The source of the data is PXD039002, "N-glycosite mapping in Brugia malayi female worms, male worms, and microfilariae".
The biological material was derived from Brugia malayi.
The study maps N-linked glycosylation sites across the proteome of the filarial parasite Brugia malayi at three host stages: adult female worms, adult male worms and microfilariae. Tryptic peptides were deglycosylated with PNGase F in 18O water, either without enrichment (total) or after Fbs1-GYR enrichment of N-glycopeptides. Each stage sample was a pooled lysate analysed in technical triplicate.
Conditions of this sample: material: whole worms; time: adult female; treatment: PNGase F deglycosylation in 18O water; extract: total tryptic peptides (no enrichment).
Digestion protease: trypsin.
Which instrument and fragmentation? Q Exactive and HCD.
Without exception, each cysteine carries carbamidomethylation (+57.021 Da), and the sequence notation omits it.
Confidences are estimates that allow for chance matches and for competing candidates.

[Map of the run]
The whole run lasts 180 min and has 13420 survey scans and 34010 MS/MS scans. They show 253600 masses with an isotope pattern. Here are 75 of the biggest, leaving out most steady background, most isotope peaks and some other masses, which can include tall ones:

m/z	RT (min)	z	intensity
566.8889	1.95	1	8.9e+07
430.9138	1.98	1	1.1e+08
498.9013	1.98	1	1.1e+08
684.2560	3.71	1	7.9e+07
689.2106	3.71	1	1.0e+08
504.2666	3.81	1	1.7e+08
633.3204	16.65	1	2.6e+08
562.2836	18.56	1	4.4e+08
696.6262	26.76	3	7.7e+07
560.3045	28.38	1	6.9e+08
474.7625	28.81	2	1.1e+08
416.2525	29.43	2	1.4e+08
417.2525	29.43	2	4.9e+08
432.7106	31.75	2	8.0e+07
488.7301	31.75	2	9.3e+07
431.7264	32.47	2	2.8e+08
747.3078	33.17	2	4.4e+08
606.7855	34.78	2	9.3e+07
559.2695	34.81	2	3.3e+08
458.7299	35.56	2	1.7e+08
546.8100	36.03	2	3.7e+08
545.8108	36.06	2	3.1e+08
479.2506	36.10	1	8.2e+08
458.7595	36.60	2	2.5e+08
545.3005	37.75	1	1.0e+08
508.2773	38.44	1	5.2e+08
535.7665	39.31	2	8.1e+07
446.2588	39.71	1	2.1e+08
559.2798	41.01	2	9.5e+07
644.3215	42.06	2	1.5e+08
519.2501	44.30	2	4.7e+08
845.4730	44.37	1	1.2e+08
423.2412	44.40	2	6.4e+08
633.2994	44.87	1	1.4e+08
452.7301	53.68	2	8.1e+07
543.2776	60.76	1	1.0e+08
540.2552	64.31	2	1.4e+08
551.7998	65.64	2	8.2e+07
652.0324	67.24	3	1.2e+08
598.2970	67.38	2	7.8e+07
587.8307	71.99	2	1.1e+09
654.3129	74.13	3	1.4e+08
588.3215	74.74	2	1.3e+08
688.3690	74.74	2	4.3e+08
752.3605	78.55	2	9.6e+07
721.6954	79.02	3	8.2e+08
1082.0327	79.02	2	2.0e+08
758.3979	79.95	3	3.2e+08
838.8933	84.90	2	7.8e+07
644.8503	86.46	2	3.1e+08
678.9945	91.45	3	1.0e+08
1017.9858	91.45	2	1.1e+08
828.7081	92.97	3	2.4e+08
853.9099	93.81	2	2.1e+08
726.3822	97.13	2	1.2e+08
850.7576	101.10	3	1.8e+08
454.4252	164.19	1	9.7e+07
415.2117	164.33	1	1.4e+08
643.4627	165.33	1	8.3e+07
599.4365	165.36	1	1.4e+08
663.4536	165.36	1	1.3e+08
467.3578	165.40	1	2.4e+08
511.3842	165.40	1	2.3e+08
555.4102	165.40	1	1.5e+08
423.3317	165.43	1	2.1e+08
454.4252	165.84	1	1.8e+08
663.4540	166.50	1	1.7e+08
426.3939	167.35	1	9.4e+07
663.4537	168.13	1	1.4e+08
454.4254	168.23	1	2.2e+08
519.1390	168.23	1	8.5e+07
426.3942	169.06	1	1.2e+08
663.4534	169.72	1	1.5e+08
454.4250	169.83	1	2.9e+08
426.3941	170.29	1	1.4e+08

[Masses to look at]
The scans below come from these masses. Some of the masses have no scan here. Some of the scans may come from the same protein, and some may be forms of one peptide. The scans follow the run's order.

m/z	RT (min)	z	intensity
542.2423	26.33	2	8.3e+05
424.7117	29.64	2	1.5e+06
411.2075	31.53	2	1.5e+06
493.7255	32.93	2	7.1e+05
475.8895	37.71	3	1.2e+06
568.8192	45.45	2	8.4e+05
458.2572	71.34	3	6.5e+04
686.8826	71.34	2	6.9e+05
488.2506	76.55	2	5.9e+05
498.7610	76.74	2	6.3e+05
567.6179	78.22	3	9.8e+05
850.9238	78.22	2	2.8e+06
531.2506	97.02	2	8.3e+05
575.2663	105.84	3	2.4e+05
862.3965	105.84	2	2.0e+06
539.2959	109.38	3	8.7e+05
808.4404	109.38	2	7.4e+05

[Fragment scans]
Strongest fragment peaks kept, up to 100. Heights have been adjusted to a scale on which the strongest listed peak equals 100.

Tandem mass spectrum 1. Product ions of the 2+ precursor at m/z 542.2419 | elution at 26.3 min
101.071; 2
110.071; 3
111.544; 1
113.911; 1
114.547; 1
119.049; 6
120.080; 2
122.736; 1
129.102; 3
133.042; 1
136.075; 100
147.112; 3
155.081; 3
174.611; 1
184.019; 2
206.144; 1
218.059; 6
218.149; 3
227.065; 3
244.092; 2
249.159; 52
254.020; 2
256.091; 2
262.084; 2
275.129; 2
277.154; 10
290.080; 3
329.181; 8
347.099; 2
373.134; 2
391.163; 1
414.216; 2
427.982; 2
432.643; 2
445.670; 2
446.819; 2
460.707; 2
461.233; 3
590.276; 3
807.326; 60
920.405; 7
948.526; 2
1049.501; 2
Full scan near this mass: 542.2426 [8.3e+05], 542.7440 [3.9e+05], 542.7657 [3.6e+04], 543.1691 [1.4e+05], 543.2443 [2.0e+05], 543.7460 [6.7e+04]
Rank 1: YLGCEDQAK (high)
From: 26S proteasome non-ATPase regulatory subunit 13 (bma-rpn-9, A0A0H5S6A6)
Marked peaks: 147.112 = y1; 218.149 = y2; 461.233 = y4; 590.276 = y5; 807.326 = y7; 920.405 = y8; 460.707 = y8²⁺; 277.154 = b2; 129.102 = y1-H2O; 329.181 = y3-NH3; 249.159 = a2; 218.059 = int(GC); 244.092 = int(DQ); 262.084 = int(CE-CO); 290.080 = int(CE); 347.099 = int(GCE); 373.134 = int(EDQ); 101.071 = immonium Q; 133.042 = immonium C(cam); 136.075 = immonium Y

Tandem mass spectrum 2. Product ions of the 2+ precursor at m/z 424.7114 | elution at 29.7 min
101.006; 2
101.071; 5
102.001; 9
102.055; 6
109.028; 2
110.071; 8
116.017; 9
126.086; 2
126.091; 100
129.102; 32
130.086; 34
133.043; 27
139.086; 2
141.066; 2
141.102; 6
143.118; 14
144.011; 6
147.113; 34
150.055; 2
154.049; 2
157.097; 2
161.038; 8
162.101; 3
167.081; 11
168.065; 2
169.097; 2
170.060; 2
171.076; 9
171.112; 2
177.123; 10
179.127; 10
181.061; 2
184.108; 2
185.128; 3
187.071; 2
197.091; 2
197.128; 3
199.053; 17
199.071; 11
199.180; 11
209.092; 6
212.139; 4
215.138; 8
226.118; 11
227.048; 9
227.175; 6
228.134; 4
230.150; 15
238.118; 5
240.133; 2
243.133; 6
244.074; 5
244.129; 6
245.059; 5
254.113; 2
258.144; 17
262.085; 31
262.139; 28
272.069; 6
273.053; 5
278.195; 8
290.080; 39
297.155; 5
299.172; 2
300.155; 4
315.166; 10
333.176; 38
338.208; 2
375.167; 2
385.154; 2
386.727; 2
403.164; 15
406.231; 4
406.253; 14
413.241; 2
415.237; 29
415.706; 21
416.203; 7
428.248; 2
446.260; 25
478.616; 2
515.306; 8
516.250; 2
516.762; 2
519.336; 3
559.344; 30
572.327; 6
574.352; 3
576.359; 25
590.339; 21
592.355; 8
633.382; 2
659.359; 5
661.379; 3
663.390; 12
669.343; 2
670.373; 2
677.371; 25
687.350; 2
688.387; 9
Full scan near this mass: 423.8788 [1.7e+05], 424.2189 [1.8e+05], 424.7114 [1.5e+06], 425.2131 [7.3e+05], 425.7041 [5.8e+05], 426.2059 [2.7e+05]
Rank 1: CEIIADK (high)
From: Bm4012, isoform c (Bma-hrp-1.2, A0A0K0JCT4)
Marked peaks: 147.113 = y1; 262.139 = y2; 333.176 = y3; 446.260 = y4; 559.344 = y5; 688.387 = y6; 290.080 = b2; 403.164 = b3; 516.250 = b4; 129.102 = y1-H2O; 130.086 = y1-NH3; 244.129 = y2-H2O; 315.166 = y3-H2O; 428.248 = y4-H2O; 670.373 = y6-H2O; 272.069 = b2-H2O; 385.154 = b3-H2O; 133.043 = a1; 262.085 = a2; 375.167 = a3; 415.706 = prec-H2O²⁺; 416.203 = prec-NH3²⁺; 300.155 = int(IAD); 413.241 = int(IIAD); 102.055 = immonium E

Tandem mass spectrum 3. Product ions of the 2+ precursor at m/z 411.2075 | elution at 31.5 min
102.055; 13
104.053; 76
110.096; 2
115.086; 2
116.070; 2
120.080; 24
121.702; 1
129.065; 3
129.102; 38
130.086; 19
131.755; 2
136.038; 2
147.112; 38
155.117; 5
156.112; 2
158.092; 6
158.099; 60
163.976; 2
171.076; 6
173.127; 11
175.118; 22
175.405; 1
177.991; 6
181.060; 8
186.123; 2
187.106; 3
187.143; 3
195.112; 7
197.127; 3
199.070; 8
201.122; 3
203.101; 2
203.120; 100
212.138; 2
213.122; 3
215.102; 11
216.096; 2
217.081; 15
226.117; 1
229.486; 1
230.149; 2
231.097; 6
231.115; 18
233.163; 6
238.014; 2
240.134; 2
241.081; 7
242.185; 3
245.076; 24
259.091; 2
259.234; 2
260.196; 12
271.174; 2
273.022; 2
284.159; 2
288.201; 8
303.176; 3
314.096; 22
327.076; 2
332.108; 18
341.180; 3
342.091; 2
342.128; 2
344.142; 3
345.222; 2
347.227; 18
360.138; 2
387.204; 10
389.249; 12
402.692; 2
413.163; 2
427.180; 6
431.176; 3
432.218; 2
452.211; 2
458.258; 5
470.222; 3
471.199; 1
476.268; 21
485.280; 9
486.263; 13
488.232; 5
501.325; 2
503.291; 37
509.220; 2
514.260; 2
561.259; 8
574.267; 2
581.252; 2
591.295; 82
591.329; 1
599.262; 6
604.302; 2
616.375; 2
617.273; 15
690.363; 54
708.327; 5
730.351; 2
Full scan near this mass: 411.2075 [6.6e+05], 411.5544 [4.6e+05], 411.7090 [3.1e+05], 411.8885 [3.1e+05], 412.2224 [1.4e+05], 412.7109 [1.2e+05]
Rank 1: MVDESLK (high)
From: Bm4305 (Bm4305, A0A0H5S564)
Marked peaks: 147.112 = y1; 260.196 = y2; 347.227 = y3; 476.268 = y4; 591.295 = y5; 690.363 = y6; 231.115 = b2; 129.102 = y1-H2O; 130.086 = y1-NH3; 242.185 = y2-H2O; 458.258 = y4-H2O; 574.267 = y5-NH3; 203.120 = a2; 402.692 = prec-NH3²⁺; 173.127 = int(SL-CO); 187.106 = int(VD-CO); 199.070 = int(ES-H2O); 201.122 = int(SL); 215.102 = int(VD); 217.081 = int(ES); 245.076 = int(DE); 314.096 = int(DES-H2O); 332.108 = int(DES); 344.142 = int(VDE); 431.176 = int(VDES); 102.055 = immonium E; 104.053 = immonium M
Looks chimeric with: KTEEEINTLR (3+), giving 175.118 = y1; 230.149 = b2; 288.201 = y2; 389.249 = y3; 488.232 = b4; 503.291 = y4; 616.375 = y5; 617.273 = b5

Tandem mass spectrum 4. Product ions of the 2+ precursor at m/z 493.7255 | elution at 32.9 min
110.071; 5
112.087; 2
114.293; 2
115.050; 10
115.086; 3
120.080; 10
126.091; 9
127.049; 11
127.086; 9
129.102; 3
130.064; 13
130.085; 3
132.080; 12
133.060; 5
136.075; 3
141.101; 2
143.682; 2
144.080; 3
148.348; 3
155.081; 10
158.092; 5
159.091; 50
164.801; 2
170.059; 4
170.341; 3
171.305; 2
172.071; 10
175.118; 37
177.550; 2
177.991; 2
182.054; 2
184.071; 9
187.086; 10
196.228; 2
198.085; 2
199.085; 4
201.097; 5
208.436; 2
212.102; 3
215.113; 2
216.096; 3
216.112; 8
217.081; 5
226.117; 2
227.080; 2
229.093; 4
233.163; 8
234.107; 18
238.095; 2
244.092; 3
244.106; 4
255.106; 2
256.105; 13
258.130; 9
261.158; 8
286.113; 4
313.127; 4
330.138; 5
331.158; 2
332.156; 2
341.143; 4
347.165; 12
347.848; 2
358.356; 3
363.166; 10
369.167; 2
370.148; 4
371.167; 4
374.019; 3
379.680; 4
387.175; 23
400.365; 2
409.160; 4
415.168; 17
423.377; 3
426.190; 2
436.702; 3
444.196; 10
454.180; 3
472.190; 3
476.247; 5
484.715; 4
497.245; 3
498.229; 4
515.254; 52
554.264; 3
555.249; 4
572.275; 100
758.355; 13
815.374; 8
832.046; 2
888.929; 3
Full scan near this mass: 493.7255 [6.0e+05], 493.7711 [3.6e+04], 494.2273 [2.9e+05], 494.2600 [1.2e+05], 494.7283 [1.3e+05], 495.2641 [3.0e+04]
Rank 1: GGGGWGPAGDR (high)
From: Bm4012, isoform c (Bma-hrp-1.2, A0A0K0JCT4)
Marked peaks: 175.118 = y1; 347.165 = y3; 515.254 = y5; 258.130 = y5²⁺; 572.275 = y6; 758.355 = y7; 379.680 = y7²⁺; 815.374 = y8; 436.702 = y9²⁺; 115.050 = b2; 172.071 = b3; 229.093 = b4; 415.168 = b5; 472.190 = b6; 158.092 = y1-NH3; 330.138 = y3-NH3; 497.245 = y5-H2O; 498.229 = y5-NH3; 554.264 = y6-H2O; 555.249 = y6-NH3; 371.167 = y7-NH3²⁺; 454.180 = b6-H2O; 201.097 = a4; 387.175 = a5; 444.196 = a6; 484.715 = prec-H2O²⁺; 127.086 = int(GP-CO); 155.081 = int(GP); 216.112 = int(GW-CO); 226.117 = int(GPA); 244.092 = int(AGD); 244.106 = int(GW); 341.143 = int(PAGD); 112.087 = immonium R-NH3; 159.091 = immonium W

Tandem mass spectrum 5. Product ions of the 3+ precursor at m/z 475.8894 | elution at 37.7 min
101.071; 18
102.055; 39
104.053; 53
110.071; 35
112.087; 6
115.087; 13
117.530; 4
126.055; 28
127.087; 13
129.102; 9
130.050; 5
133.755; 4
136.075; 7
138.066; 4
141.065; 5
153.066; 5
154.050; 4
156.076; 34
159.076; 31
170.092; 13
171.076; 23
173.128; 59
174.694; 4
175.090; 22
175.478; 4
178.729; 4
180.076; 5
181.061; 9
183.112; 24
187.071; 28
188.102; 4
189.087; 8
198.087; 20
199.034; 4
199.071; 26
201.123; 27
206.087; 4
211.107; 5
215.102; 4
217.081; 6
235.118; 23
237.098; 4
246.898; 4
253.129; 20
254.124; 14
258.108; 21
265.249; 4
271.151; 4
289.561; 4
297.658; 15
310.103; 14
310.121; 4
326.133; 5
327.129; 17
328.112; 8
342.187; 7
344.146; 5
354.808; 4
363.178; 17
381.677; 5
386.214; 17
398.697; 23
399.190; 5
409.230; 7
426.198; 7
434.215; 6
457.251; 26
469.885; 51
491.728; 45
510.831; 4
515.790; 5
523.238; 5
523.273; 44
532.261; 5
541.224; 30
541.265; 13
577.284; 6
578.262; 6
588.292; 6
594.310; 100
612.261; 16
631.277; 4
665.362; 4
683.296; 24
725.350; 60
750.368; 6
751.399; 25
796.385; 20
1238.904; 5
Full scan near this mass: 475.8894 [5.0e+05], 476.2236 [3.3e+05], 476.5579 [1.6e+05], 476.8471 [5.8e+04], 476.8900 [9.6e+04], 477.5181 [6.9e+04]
Rank 1: QSEVDAAMANRPH (high)
From: Bm4012, isoform c (Bma-hrp-1.2, A0A0K0JCT4)
Marked peaks: 156.076 = y1; 253.129 = y2; 409.230 = y3; 523.273 = y4; 594.310 = y5; 297.658 = y5²⁺; 725.350 = y6; 363.178 = y6²⁺; 796.385 = y7; 398.697 = y7²⁺; 434.215 = y8²⁺; 491.728 = y9²⁺; 541.265 = y10²⁺; 138.066 = y1-H2O; 235.118 = y2-H2O; 577.284 = y5-NH3; 532.261 = y10-H2O²⁺; 198.087 = b2-H2O; 199.071 = b2-NH3; 327.129 = b3-H2O; 328.112 = b3-NH3; 426.198 = b4-H2O; 541.224 = b5-H2O; 612.261 = b6-H2O; 683.296 = b7-H2O; 578.262 = b11-H2O²⁺; 101.071 = a1; 188.102 = a2; 469.885 = prec-H2O³⁺; 159.076 = int(DA-CO); 187.071 = int(DA); 189.087 = int(SE-CO); 215.102 = int(VD); 217.081 = int(SE); 258.108 = int(DAA); 271.151 = int(NR); 326.133 = int(EVD-H2O); 342.187 = int(ANR); 344.146 = int(EVD); 102.055 = immonium E; 104.053 = immonium M; 110.071 = immonium H; 112.087 = immonium R-NH3

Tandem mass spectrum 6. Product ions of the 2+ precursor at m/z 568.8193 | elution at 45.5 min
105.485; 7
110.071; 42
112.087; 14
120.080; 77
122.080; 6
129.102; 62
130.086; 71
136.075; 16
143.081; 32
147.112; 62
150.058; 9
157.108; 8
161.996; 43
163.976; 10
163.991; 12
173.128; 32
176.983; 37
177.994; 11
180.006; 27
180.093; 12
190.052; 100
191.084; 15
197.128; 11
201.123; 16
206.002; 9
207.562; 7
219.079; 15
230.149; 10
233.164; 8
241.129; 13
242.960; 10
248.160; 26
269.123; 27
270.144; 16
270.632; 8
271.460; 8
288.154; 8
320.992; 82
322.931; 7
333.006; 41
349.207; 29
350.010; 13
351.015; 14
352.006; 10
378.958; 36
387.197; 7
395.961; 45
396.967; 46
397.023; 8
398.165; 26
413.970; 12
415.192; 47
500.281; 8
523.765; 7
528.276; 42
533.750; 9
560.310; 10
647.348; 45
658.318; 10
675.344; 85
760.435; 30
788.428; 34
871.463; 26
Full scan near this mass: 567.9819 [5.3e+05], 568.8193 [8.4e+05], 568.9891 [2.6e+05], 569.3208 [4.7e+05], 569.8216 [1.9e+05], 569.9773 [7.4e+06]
Rank 1: REEIFITTK (high)
From: Bm4305 (Bm4305, A0A0H5S564)
Marked peaks: 147.112 = y1; 248.160 = y2; 349.207 = y3; 415.192 = b3; 528.276 = b4; 675.344 = b5; 788.428 = b6; 129.102 = y1-H2O; 130.086 = y1-NH3; 230.149 = y2-H2O; 269.123 = b2-NH3; 398.165 = b3-NH3; 658.318 = b5-NH3; 871.463 = b7-H2O; 387.197 = a3; 500.281 = a4; 647.348 = a5; 760.435 = a6; 560.310 = prec-NH3²⁺; 112.087 = immonium R-NH3; 120.080 = immonium F

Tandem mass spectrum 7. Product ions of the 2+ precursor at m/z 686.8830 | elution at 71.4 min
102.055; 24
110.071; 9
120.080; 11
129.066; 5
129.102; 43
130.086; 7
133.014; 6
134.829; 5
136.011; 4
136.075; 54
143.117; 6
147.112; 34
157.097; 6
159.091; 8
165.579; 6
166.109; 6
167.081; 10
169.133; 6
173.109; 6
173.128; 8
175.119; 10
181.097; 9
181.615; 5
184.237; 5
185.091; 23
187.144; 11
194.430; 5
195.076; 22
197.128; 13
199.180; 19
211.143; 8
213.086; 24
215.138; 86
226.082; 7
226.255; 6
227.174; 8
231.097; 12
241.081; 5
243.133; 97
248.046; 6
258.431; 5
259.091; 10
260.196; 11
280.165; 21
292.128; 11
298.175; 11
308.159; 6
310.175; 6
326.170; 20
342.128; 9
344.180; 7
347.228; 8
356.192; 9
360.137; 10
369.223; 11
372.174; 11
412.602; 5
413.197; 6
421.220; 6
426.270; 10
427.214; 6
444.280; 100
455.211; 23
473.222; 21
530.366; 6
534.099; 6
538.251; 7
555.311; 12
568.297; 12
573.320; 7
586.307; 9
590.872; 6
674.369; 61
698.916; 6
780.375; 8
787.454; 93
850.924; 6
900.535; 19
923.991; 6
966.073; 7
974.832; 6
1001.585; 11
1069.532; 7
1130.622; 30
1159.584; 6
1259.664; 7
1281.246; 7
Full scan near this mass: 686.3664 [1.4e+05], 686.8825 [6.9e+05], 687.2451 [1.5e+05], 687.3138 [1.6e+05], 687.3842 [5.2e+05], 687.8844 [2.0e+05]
Rank 1: IEETILTEPSLK (high)
From: Bm4651 (Bm4651, A0A0H5SBN4)
Marked peaks: 147.112 = y1; 260.196 = y2; 347.228 = y3; 444.280 = y4; 573.320 = y5; 674.369 = y6; 787.454 = y7; 900.535 = y8; 1001.585 = y9; 1130.622 = y10; 1259.664 = y11; 243.133 = b2; 372.174 = b3; 473.222 = b4; 586.307 = b5; 129.102 = y1-H2O; 130.086 = y1-NH3; 426.270 = y4-H2O; 555.311 = y5-H2O; 455.211 = b4-H2O; 568.297 = b5-H2O; 215.138 = a2; 344.180 = a3; 157.097 = int(PS-CO); 167.081 = int(PS-H2O); 185.091 = int(PS); 199.180 = int(IL-CO); 213.086 = int(ET-H2O); 227.174 = int(IL); 231.097 = int(ET); 241.081 = int(EE-H2O); 259.091 = int(EE); 280.165 = int(PSL-H2O); 298.175 = int(PSL); 342.128 = int(EET-H2O); 360.137 = int(EET); 427.214 = int(EPSL); 102.055 = immonium E

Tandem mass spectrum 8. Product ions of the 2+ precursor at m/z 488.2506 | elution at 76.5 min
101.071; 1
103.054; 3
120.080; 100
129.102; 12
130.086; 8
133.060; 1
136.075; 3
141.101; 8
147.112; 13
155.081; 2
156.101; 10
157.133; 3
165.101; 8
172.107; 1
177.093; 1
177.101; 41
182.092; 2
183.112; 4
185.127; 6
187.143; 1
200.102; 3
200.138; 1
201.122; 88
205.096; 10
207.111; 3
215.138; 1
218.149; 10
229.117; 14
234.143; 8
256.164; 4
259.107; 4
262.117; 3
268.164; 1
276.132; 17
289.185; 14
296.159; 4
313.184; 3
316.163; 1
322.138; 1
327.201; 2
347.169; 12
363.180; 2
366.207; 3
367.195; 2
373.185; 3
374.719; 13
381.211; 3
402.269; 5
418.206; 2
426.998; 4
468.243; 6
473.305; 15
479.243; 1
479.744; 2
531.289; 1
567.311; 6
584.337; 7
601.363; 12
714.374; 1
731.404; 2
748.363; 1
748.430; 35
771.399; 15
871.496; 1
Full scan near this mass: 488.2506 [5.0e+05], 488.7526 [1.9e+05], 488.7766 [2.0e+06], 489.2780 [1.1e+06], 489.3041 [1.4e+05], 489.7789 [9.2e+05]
Rank 1: GFGFVSFSK (high)
From: Bm4012, isoform c (Bma-hrp-1.2, A0A0K0JCT4)
Marked peaks: 147.112 = y1; 234.143 = y2; 381.211 = y3; 468.243 = y4; 567.311 = y5; 714.374 = y6; 771.399 = y7; 205.096 = b2; 262.117 = b3; 129.102 = y1-H2O; 130.086 = y1-NH3; 177.101 = a2; 479.243 = prec-H2O²⁺; 322.138 = int(SFS); 120.080 = immonium F
Looks chimeric with: DIFQAIAAK (2+), giving 218.149 = y2; 229.117 = b2; 289.185 = y3; 402.269 = y4; 473.305 = y5; 601.363 = y6; 748.430 = y7

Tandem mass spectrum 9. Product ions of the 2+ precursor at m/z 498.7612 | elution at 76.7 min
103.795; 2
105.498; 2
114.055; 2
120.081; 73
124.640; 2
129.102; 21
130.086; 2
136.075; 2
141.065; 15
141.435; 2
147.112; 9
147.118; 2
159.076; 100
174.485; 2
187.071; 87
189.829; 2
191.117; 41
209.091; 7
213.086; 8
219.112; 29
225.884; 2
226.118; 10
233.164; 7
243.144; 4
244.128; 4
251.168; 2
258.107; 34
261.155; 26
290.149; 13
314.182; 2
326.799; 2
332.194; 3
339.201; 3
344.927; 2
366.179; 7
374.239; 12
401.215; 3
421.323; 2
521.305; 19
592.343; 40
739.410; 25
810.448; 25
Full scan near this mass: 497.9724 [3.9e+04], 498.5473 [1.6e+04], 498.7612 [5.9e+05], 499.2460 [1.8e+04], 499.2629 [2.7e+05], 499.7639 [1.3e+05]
Rank 1: DAAFAFLNK (high)
From: 26S proteasome non-ATPase regulatory subunit 13 (bma-rpn-9, A0A0H5S6A6)
Marked peaks: 147.112 = y1; 261.155 = y2; 374.239 = y3; 521.305 = y4; 592.343 = y5; 739.410 = y6; 810.448 = y7; 187.071 = b2; 258.107 = b3; 129.102 = y1-H2O; 130.086 = y1-NH3; 243.144 = y2-H2O; 244.128 = y2-NH3; 159.076 = a2; 191.117 = int(AF-CO); 219.112 = int(AF); 290.149 = int(AAF); 332.194 = int(AFL); 366.179 = int(FAF); 120.081 = immonium F

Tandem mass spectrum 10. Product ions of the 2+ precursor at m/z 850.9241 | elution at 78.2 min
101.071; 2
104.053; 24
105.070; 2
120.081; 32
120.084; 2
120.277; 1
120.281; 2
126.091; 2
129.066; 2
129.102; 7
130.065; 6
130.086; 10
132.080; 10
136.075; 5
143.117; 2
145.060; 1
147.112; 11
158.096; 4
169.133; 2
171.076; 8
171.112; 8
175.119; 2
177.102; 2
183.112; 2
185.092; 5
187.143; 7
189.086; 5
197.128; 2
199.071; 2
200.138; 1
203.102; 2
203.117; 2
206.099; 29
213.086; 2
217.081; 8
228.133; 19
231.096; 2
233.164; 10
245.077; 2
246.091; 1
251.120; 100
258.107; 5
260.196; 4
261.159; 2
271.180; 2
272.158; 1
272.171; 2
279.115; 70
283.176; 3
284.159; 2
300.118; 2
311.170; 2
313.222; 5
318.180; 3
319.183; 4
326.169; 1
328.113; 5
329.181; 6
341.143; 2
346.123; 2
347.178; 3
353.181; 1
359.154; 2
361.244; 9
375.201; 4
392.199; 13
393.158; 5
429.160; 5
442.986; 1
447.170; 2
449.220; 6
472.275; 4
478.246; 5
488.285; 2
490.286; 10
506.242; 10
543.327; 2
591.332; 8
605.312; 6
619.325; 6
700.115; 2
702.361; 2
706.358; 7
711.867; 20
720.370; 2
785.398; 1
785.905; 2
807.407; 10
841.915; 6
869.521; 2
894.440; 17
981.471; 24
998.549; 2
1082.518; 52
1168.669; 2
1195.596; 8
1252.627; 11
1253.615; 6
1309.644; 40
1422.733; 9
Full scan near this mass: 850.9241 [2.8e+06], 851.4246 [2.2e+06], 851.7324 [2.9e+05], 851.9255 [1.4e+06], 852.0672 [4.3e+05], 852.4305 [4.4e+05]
Rank 1: MFIGGLTSSTTDETLK (high)
From: Bm4012, isoform c (Bma-hrp-1.2, A0A0K0JCT4)
Marked peaks: 147.112 = y1; 260.196 = y2; 361.244 = y3; 490.286 = y4; 605.312 = y5; 706.358 = y6; 981.471 = y9; 1082.518 = y10; 1195.596 = y11; 1252.627 = y12; 1309.644 = y13; 1422.733 = y14; 711.867 = y14²⁺; 785.398 = y15²⁺; 279.115 = b2; 392.199 = b3; 449.220 = b4; 506.242 = b5; 619.325 = b6; 720.370 = b7; 807.407 = b8; 894.440 = b9; 129.102 = y1-H2O; 130.086 = y1-NH3; 472.275 = y4-H2O; 702.361 = b7-H2O; 251.120 = a2; 478.246 = a5; 591.332 = a6; 841.915 = prec-H2O²⁺; 143.117 = int(IG-CO); 171.076 = int(TS-H2O); 171.112 = int(IG); 185.092 = int(TT-H2O); 189.086 = int(TS); 199.071 = int(TD-H2O); 203.102 = int(TT); 213.086 = int(ET-H2O); 217.081 = int(TD); 228.133 = int(IGG); 231.096 = int(ET); 233.164 = int(FI-CO); 245.077 = int(DE); 261.159 = int(FI); 272.158 = int(GLT); 318.180 = int(FIG); 328.113 = int(TDE-H2O); 329.181 = int(GGLT); 346.123 = int(TDE); 375.201 = int(FIGG); 447.170 = int(TTDE); 104.053 = immonium M; 120.081 = immonium F; 785.905 = y15²⁺ M+1

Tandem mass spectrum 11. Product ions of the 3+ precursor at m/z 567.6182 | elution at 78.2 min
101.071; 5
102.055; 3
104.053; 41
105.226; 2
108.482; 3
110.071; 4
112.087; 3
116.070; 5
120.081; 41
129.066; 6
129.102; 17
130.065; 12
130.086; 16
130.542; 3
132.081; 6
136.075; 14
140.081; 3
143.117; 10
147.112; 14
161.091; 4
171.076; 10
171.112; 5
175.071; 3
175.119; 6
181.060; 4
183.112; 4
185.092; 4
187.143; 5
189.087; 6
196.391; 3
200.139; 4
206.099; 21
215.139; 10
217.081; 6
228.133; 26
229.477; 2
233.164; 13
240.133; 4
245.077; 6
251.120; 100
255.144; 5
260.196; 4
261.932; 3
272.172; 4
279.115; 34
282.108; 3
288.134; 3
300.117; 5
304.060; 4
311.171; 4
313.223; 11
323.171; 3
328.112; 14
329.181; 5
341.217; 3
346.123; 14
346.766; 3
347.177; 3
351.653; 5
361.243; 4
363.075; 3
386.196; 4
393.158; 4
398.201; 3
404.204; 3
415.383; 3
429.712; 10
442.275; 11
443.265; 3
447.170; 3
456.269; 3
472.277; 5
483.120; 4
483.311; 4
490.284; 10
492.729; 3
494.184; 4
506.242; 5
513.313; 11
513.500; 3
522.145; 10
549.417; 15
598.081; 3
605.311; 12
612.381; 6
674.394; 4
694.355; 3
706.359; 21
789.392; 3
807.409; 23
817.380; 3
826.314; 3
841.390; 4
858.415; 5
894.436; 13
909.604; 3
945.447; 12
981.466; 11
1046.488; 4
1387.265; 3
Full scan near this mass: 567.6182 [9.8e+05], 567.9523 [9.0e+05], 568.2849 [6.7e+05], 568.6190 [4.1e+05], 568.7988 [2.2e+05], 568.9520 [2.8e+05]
The same neutral mass as scan 10, at another charge and at about the same time. The peaks in common include scan 10's b9, y1, y2, y3, y4, y5, y6 and y9.
Rank 1: MFIGGLTSSTTDETLK (high)
From: Bm4012, isoform c (Bma-hrp-1.2, A0A0K0JCT4)
Marked peaks: 147.112 = y1; 260.196 = y2; 361.243 = y3; 490.284 = y4; 605.311 = y5; 706.359 = y6; 404.204 = y7²⁺; 981.466 = y9; 279.115 = b2; 506.242 = b5; 807.409 = b8; 894.436 = b9; 129.102 = y1-H2O; 130.086 = y1-NH3; 472.277 = y4-H2O; 789.392 = b8-H2O; 251.120 = a2; 143.117 = int(IG-CO); 161.091 = int(TS-CO); 171.076 = int(TS-H2O); 171.112 = int(IG); 175.071 = int(SS); 187.143 = int(LT-CO); 189.087 = int(TS); 215.139 = int(LT); 217.081 = int(TD); 228.133 = int(IGG); 245.077 = int(DE); 328.112 = int(TDE-H2O); 329.181 = int(GGLT); 341.217 = int(IGGL); 346.123 = int(TDE); 447.170 = int(TTDE); 102.055 = immonium E; 104.053 = immonium M; 120.081 = immonium F

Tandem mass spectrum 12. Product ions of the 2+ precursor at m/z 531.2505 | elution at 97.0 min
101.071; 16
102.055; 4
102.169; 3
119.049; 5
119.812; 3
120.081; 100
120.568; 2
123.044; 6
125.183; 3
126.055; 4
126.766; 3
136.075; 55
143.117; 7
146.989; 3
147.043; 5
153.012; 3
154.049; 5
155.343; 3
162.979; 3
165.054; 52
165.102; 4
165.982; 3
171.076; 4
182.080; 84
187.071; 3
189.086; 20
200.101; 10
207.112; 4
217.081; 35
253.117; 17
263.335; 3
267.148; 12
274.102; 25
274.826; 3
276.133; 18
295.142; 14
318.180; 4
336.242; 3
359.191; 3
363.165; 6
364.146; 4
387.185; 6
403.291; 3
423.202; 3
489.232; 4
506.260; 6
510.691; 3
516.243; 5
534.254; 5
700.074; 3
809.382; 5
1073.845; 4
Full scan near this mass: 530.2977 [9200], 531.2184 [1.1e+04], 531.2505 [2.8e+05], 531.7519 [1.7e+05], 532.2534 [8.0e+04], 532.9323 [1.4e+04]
Rank 1: SEGIFFQAY (high)
From: Bm4305 (Bm4305, A0A0H5S564)
Marked peaks: 182.080 = y1; 253.117 = y2; 217.081 = b2; 274.102 = b3; 387.185 = b4; 534.254 = b5; 809.382 = b7; 363.165 = y3-H2O; 364.146 = y3-NH3; 516.243 = b5-H2O; 189.086 = a2; 359.191 = a4; 506.260 = a5; 187.071 = int(EG); 200.101 = int(QA); 267.148 = int(FF-CO); 276.133 = int(FQ); 295.142 = int(FF); 318.180 = int(GIF); 423.202 = int(FFQ); 101.071 = immonium Q; 102.055 = immonium E; 120.081 = immonium F; 136.075 = immonium Y

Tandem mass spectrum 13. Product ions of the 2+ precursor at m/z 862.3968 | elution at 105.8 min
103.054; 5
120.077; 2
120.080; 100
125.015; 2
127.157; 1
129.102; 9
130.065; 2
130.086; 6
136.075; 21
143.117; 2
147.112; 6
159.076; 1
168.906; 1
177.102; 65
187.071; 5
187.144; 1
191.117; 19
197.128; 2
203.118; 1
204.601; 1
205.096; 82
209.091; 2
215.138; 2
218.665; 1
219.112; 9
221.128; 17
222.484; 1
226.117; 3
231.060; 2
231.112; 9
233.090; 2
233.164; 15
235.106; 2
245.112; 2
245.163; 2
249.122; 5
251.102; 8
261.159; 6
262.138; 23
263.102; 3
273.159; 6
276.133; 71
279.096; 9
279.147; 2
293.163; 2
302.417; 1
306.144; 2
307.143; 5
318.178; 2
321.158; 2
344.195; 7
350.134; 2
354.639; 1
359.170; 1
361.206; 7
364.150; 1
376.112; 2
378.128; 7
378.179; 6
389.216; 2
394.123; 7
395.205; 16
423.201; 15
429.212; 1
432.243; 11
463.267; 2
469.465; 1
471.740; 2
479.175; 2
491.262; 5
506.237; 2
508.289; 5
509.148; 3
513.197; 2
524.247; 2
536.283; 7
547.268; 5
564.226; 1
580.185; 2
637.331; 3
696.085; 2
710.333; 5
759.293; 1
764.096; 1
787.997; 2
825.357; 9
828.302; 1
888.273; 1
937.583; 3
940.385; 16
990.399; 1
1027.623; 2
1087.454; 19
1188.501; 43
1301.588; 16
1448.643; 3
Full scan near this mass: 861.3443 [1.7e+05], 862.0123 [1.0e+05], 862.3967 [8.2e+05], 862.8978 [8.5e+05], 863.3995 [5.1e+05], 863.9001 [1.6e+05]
Rank 1: GFAFITFDDYDAVDK (high)
From: Bm4012, isoform c (Bma-hrp-1.2, A0A0K0JCT4)
Marked peaks: 147.112 = y1; 262.138 = y2; 361.206 = y3; 432.243 = y4; 547.268 = y5; 710.333 = y6; 825.357 = y7; 940.385 = y8; 1087.454 = y9; 1188.501 = y10; 1301.588 = y11; 1448.643 = y12; 205.096 = b2; 276.133 = b3; 423.201 = b4; 536.283 = b5; 637.331 = b6; 129.102 = y1-H2O; 130.086 = y1-NH3; 245.112 = y2-NH3; 177.102 = a2; 395.205 = a4; 508.289 = a5; 159.076 = int(DA-CO); 187.071 = int(DA); 187.144 = int(IT-CO); 191.117 = int(FA-CO); 197.128 = int(IT-H2O); 215.138 = int(IT); 219.112 = int(FA); 221.128 = int(TF-CO); 231.060 = int(DD); 231.112 = int(TF-H2O); 233.164 = int(FI-CO); 235.106 = int(FD-CO); 249.122 = int(TF); 251.102 = int(DY-CO); 261.159 = int(FI); 263.102 = int(FD); 279.096 = int(DY); 350.134 = int(YDA); 364.150 = int(TFD); 378.128 = int(FDD); 394.123 = int(DDY); 479.175 = int(TFDD); 509.148 = int(DDYD); 120.080 = immonium F; 136.075 = immonium Y

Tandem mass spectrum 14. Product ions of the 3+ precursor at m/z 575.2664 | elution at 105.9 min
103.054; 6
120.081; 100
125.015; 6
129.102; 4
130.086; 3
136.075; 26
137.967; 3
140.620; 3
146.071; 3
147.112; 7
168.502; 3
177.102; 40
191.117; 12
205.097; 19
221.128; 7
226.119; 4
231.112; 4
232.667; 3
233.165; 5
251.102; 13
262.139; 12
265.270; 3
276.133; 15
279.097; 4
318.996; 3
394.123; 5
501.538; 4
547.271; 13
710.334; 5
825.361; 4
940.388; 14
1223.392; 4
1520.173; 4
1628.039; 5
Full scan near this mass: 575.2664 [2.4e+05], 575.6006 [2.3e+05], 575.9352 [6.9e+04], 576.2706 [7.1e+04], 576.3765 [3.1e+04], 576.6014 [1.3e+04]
Same neutral mass as scan 13, in a different charge state and at about the same time. Recurring here: scan 13's b2, b3, y1, y2, y5, y6, y7 and y8.
Rank 1: GFAFITFDDYDAVDK (high)
From: Bm4012, isoform c (Bma-hrp-1.2, A0A0K0JCT4)
Marked peaks: 147.112 = y1; 262.139 = y2; 547.271 = y5; 710.334 = y6; 825.361 = y7; 940.388 = y8; 205.097 = b2; 276.133 = b3; 129.102 = y1-H2O; 130.086 = y1-NH3; 177.102 = a2; 251.102 = int(DY-CO); 279.097 = int(DY); 394.123 = int(DDY); 120.081 = immonium F; 136.075 = immonium Y

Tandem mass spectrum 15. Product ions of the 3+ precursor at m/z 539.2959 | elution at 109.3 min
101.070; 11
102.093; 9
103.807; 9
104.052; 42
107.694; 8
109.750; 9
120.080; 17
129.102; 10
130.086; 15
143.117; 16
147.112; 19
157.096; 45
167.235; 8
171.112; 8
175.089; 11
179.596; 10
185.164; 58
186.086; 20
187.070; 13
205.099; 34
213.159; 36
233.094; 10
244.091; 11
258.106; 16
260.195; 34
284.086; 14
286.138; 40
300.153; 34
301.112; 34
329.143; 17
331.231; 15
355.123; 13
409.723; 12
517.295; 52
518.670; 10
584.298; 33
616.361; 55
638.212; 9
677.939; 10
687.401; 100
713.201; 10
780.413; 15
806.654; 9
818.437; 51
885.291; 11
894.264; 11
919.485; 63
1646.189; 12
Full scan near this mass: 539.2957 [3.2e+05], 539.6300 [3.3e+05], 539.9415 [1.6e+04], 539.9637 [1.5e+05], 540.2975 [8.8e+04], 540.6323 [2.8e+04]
Rank 1: IVGQDAITMAVDAALK (high)
From: Bm4305 (Bm4305, A0A0H5S564)
Marked peaks: 147.112 = y1; 260.195 = y2; 331.231 = y3; 517.295 = y5; 616.361 = y6; 687.401 = y7; 818.437 = y8; 409.723 = y8²⁺; 919.485 = y9; 213.159 = b2; 584.298 = b6; 129.102 = y1-H2O; 130.086 = y1-NH3; 780.413 = b8-H2O; 185.164 = a2; 143.117 = int(AV-CO); 157.096 = int(VG); 171.112 = int(AV); 186.086 = int(GQ); 187.070 = int(DA); 205.099 = int(TM-CO); 233.094 = int(TM); 244.091 = int(QD); 258.106 = int(DAA); 286.138 = int(AVD); 300.153 = int(DAI); 301.112 = int(GQD); 101.070 = immonium Q; 104.052 = immonium M

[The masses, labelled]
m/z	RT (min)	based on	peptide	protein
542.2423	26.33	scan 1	YLGCEDQAK	bma-rpn-9
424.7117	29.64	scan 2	CEIIADK	Bma-hrp-1.2
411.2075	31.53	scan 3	MVDESLK	Bm4305 (A0A0H5S564)
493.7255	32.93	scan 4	GGGGWGPAGDR	Bma-hrp-1.2
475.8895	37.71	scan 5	QSEVDAAMANRPH	Bma-hrp-1.2
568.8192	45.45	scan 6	REEIFITTK	Bm4305 (A0A0H5S564)
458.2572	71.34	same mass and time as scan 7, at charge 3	IEETILTEPSLK	Bm4651 (A0A0H5SBN4)
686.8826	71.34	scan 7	IEETILTEPSLK	Bm4651 (A0A0H5SBN4)
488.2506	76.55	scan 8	GFGFVSFSK	Bma-hrp-1.2
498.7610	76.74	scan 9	DAAFAFLNK	bma-rpn-9
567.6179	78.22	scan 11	MFIGGLTSSTTDETLK	Bma-hrp-1.2
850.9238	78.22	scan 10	MFIGGLTSSTTDETLK	Bma-hrp-1.2
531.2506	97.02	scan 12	SEGIFFQAY	Bm4305 (A0A0H5S564)
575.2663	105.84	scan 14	GFAFITFDDYDAVDK	Bma-hrp-1.2
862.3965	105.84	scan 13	GFAFITFDDYDAVDK	Bma-hrp-1.2
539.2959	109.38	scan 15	IVGQDAITMAVDAALK	Bm4305 (A0A0H5S564)
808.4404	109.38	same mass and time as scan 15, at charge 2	IVGQDAITMAVDAALK	Bm4305 (A0A0H5S564)

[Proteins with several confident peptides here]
- Scans 1 and 9: 2 peptides of 26S proteasome non-ATPase regulatory subunit 13 (bma-rpn-9, A0A0H5S6A6). These scans cover residues 95-103 and 190-198 of its 389 residues.
- Scans 2, 4, 5, 8, 10, 11, 13 and 14: 6 peptides of Bm4012, isoform c (Bma-hrp-1.2, A0A0K0JCT4). These scans cover residues 23-38, 63-84, 141-147, 154-168 and 218-228 of its 344 residues.
- Scans 3, 6, 12 and 15: 4 peptides of Bm4305 (Bm4305, A0A0H5S564). These scans cover residues 29-44, 77-85, 100-106 and 199-207 of its 296 residues.